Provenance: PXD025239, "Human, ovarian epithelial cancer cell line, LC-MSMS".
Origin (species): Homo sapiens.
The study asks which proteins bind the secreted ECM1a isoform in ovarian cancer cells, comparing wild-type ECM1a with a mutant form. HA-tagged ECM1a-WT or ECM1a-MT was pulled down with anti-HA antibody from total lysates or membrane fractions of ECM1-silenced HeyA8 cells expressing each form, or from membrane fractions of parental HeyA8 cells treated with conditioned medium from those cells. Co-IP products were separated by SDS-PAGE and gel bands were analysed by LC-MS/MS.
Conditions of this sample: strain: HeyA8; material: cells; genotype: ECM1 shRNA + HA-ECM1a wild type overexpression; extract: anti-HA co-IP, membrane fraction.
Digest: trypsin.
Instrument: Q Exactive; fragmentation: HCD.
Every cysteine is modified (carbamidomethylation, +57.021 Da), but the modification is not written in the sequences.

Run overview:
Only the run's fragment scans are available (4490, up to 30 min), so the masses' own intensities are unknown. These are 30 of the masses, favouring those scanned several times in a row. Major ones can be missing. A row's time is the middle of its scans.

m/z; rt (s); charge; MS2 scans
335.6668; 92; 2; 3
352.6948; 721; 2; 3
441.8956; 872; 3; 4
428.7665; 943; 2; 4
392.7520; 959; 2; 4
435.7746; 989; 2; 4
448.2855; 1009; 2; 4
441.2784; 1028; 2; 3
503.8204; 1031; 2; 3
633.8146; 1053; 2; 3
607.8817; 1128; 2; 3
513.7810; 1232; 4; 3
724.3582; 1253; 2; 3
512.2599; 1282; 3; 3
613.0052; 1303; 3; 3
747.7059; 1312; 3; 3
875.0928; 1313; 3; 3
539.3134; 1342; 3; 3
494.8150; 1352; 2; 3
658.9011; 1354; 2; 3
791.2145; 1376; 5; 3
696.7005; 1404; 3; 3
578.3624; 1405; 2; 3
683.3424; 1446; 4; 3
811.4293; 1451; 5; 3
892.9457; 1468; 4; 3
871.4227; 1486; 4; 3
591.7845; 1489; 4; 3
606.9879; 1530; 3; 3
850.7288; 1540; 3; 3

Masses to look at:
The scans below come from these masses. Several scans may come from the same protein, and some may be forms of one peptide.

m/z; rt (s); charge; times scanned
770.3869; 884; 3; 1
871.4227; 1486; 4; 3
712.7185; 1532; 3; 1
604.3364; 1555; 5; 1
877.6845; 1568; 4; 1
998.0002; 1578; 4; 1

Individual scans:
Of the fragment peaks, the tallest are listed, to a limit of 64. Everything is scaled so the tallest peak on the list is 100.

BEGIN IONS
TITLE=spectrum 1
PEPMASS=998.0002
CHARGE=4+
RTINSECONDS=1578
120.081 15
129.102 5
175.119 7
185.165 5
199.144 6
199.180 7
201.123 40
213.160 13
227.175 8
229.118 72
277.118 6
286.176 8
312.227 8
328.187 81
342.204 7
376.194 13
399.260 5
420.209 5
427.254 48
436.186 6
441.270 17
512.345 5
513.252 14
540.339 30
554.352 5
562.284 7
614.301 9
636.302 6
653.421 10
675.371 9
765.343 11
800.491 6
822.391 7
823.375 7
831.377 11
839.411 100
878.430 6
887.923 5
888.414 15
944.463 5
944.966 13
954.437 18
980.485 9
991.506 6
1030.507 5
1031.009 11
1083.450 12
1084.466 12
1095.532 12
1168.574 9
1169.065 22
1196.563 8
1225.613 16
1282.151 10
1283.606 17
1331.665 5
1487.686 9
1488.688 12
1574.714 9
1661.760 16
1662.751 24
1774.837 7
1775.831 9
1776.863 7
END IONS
Assignment: no peptide assigned

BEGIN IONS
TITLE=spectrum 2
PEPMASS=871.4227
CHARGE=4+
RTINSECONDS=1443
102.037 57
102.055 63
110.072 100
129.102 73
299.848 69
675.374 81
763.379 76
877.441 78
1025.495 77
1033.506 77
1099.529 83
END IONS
Assignment: KEEQEVQATLESEEVDLNAGLHGN(+0.98)WTLENAK [55%]
Protein: ATP-dependent RNA helicase A (DHX9, Q08211), if the peptide is right
Explained peaks:
* 110.072 = imm. H
* 1099.529 = y20++
* 675.374 = y6
* 877.441 = y16++
* 1025.495 = b9-H2O
* 1033.506 = y9
* 763.379 = y14++
* 129.102 = y1-H2O
* 102.055 = imm. E

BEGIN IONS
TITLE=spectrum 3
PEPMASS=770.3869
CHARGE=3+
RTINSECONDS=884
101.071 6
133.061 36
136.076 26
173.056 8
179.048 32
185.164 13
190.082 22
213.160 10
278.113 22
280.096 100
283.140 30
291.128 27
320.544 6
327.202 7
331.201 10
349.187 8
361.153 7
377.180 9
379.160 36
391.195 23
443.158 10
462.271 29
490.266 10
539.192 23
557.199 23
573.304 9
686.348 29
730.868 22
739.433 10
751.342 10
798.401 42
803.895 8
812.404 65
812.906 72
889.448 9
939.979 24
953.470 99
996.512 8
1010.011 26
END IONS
Assignment: no peptide assigned

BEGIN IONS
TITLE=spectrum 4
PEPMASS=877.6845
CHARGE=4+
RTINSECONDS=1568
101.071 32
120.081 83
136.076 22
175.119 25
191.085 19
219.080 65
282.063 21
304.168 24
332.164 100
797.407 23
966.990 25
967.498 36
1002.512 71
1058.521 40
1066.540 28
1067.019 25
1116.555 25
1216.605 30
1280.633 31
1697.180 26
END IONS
Assignment: M(+15.99)ALIQMGSVEEAVQALIDLHNHDLGENHHLR via the M+1 peak [30%] / M(+15.99)ALIQ(+0.98)MGSVEEAVQALIDLHNHDLGENHHLR [10%] / M(+15.99)ALIQMGSVEEAVQ(+0.98)ALIDLHNHDLGENHHLR [10%]
Protein: Polypyrimidine tract-binding protein 1 (PTBP1, P26599), if the peptide is right
Explained peaks (top candidate):
* 332.164 = b3
* 1002.512 = y17++
* 219.080 = b2
* 967.498 = y16++ isotope
* 101.071 = imm. Q
* 1280.633 = y22++
* 1066.540 = y18++
* 966.990 = y16++
* 175.119 = y1
* 304.168 = a3
* 191.085 = a2

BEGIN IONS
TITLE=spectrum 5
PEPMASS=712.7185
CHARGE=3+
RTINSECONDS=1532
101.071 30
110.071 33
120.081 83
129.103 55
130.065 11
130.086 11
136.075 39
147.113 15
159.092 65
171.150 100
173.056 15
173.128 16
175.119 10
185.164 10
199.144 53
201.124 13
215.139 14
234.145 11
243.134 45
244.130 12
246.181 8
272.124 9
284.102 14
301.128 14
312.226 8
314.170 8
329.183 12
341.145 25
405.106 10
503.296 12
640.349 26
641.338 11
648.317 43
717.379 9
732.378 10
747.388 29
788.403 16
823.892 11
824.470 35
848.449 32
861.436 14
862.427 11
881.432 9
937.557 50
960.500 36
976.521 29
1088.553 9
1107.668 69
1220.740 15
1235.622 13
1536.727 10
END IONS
Assignment: VVIEACDELGIILAHTNLR [99%]
Protein: Bifunctional purine biosynthesis protein ATIC (ATIC, P31939)
Explained peaks:
* 171.150 = a2
* 1107.668 = y10
* 199.144 = b2
* 937.557 = y8
* 960.500 = y17-H2O++
* 824.470 = y7
* 110.071 = imm. H
* 848.449 = y15++
* 640.349 = y5
* 1220.740 = y11
* 329.183 = internal TNL
* 503.296 = y4
* 405.106 = internal CDE
* 175.119 = y1
* 312.226 = b3
* 314.170 = internal IEA

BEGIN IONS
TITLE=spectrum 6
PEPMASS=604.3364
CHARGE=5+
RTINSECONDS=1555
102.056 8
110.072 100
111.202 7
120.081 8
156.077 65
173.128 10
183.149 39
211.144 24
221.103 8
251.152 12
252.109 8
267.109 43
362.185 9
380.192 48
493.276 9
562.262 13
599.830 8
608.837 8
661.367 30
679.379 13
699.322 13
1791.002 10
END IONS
Assignment: EHLLVSIPLLINHLQAESIVVHTYAAH [90%]
Protein: Exportin-2 (CSE1L, P55060)
Explained peaks:
* 110.072 = imm. H
* 156.077 = y1
* 380.192 = b3
* 267.109 = b2
* 183.149 = internal IP-CO
* 661.367 = b6-H2O
* 211.144 = internal IP
* 562.262 = y5
* 699.322 = y6
* 679.379 = b6
* 251.152 = internal HL
* 493.276 = b4
* 362.185 = b3-H2O
* 102.056 = a1
* 252.109 = internal NH

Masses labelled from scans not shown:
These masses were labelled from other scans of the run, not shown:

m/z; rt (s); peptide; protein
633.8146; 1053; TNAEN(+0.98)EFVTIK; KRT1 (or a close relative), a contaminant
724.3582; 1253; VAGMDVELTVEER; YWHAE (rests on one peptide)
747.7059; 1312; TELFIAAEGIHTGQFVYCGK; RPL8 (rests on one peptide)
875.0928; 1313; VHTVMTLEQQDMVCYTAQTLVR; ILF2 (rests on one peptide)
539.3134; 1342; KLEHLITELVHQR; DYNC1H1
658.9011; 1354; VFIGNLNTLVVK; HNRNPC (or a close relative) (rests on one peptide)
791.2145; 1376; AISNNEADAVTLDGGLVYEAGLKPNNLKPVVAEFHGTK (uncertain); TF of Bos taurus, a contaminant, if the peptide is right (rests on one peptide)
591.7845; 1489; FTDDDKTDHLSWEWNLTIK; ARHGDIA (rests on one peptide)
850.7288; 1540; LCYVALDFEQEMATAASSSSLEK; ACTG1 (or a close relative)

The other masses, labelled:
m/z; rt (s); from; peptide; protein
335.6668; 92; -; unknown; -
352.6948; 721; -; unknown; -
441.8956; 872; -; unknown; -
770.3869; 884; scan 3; unknown; -
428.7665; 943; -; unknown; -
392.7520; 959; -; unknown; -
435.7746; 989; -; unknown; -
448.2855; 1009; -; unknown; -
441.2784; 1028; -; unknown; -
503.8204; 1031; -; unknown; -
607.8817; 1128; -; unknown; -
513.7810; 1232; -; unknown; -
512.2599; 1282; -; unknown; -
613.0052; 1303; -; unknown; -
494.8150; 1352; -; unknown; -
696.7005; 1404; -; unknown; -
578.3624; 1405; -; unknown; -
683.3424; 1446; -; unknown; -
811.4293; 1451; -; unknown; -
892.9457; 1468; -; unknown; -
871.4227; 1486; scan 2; KEEQEVQATLESEEVDLNAGLHGN(+0.98)WTLENAK (uncertain); DHX9, if the peptide is right
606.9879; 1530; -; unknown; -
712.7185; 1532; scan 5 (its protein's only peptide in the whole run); VVIEACDELGIILAHTNLR; ATIC (rests on one peptide)
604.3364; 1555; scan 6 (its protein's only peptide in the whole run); EHLLVSIPLLINHLQAESIVVHTYAAH; CSE1L (rests on one peptide)
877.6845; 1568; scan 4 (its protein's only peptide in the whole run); M(+15.99)ALIQMGSVEEAVQALIDLHNHDLGENHHLR via the M+1 peak (only a guess); PTBP1, if the peptide is right (rests on one peptide)
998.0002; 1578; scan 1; unknown; -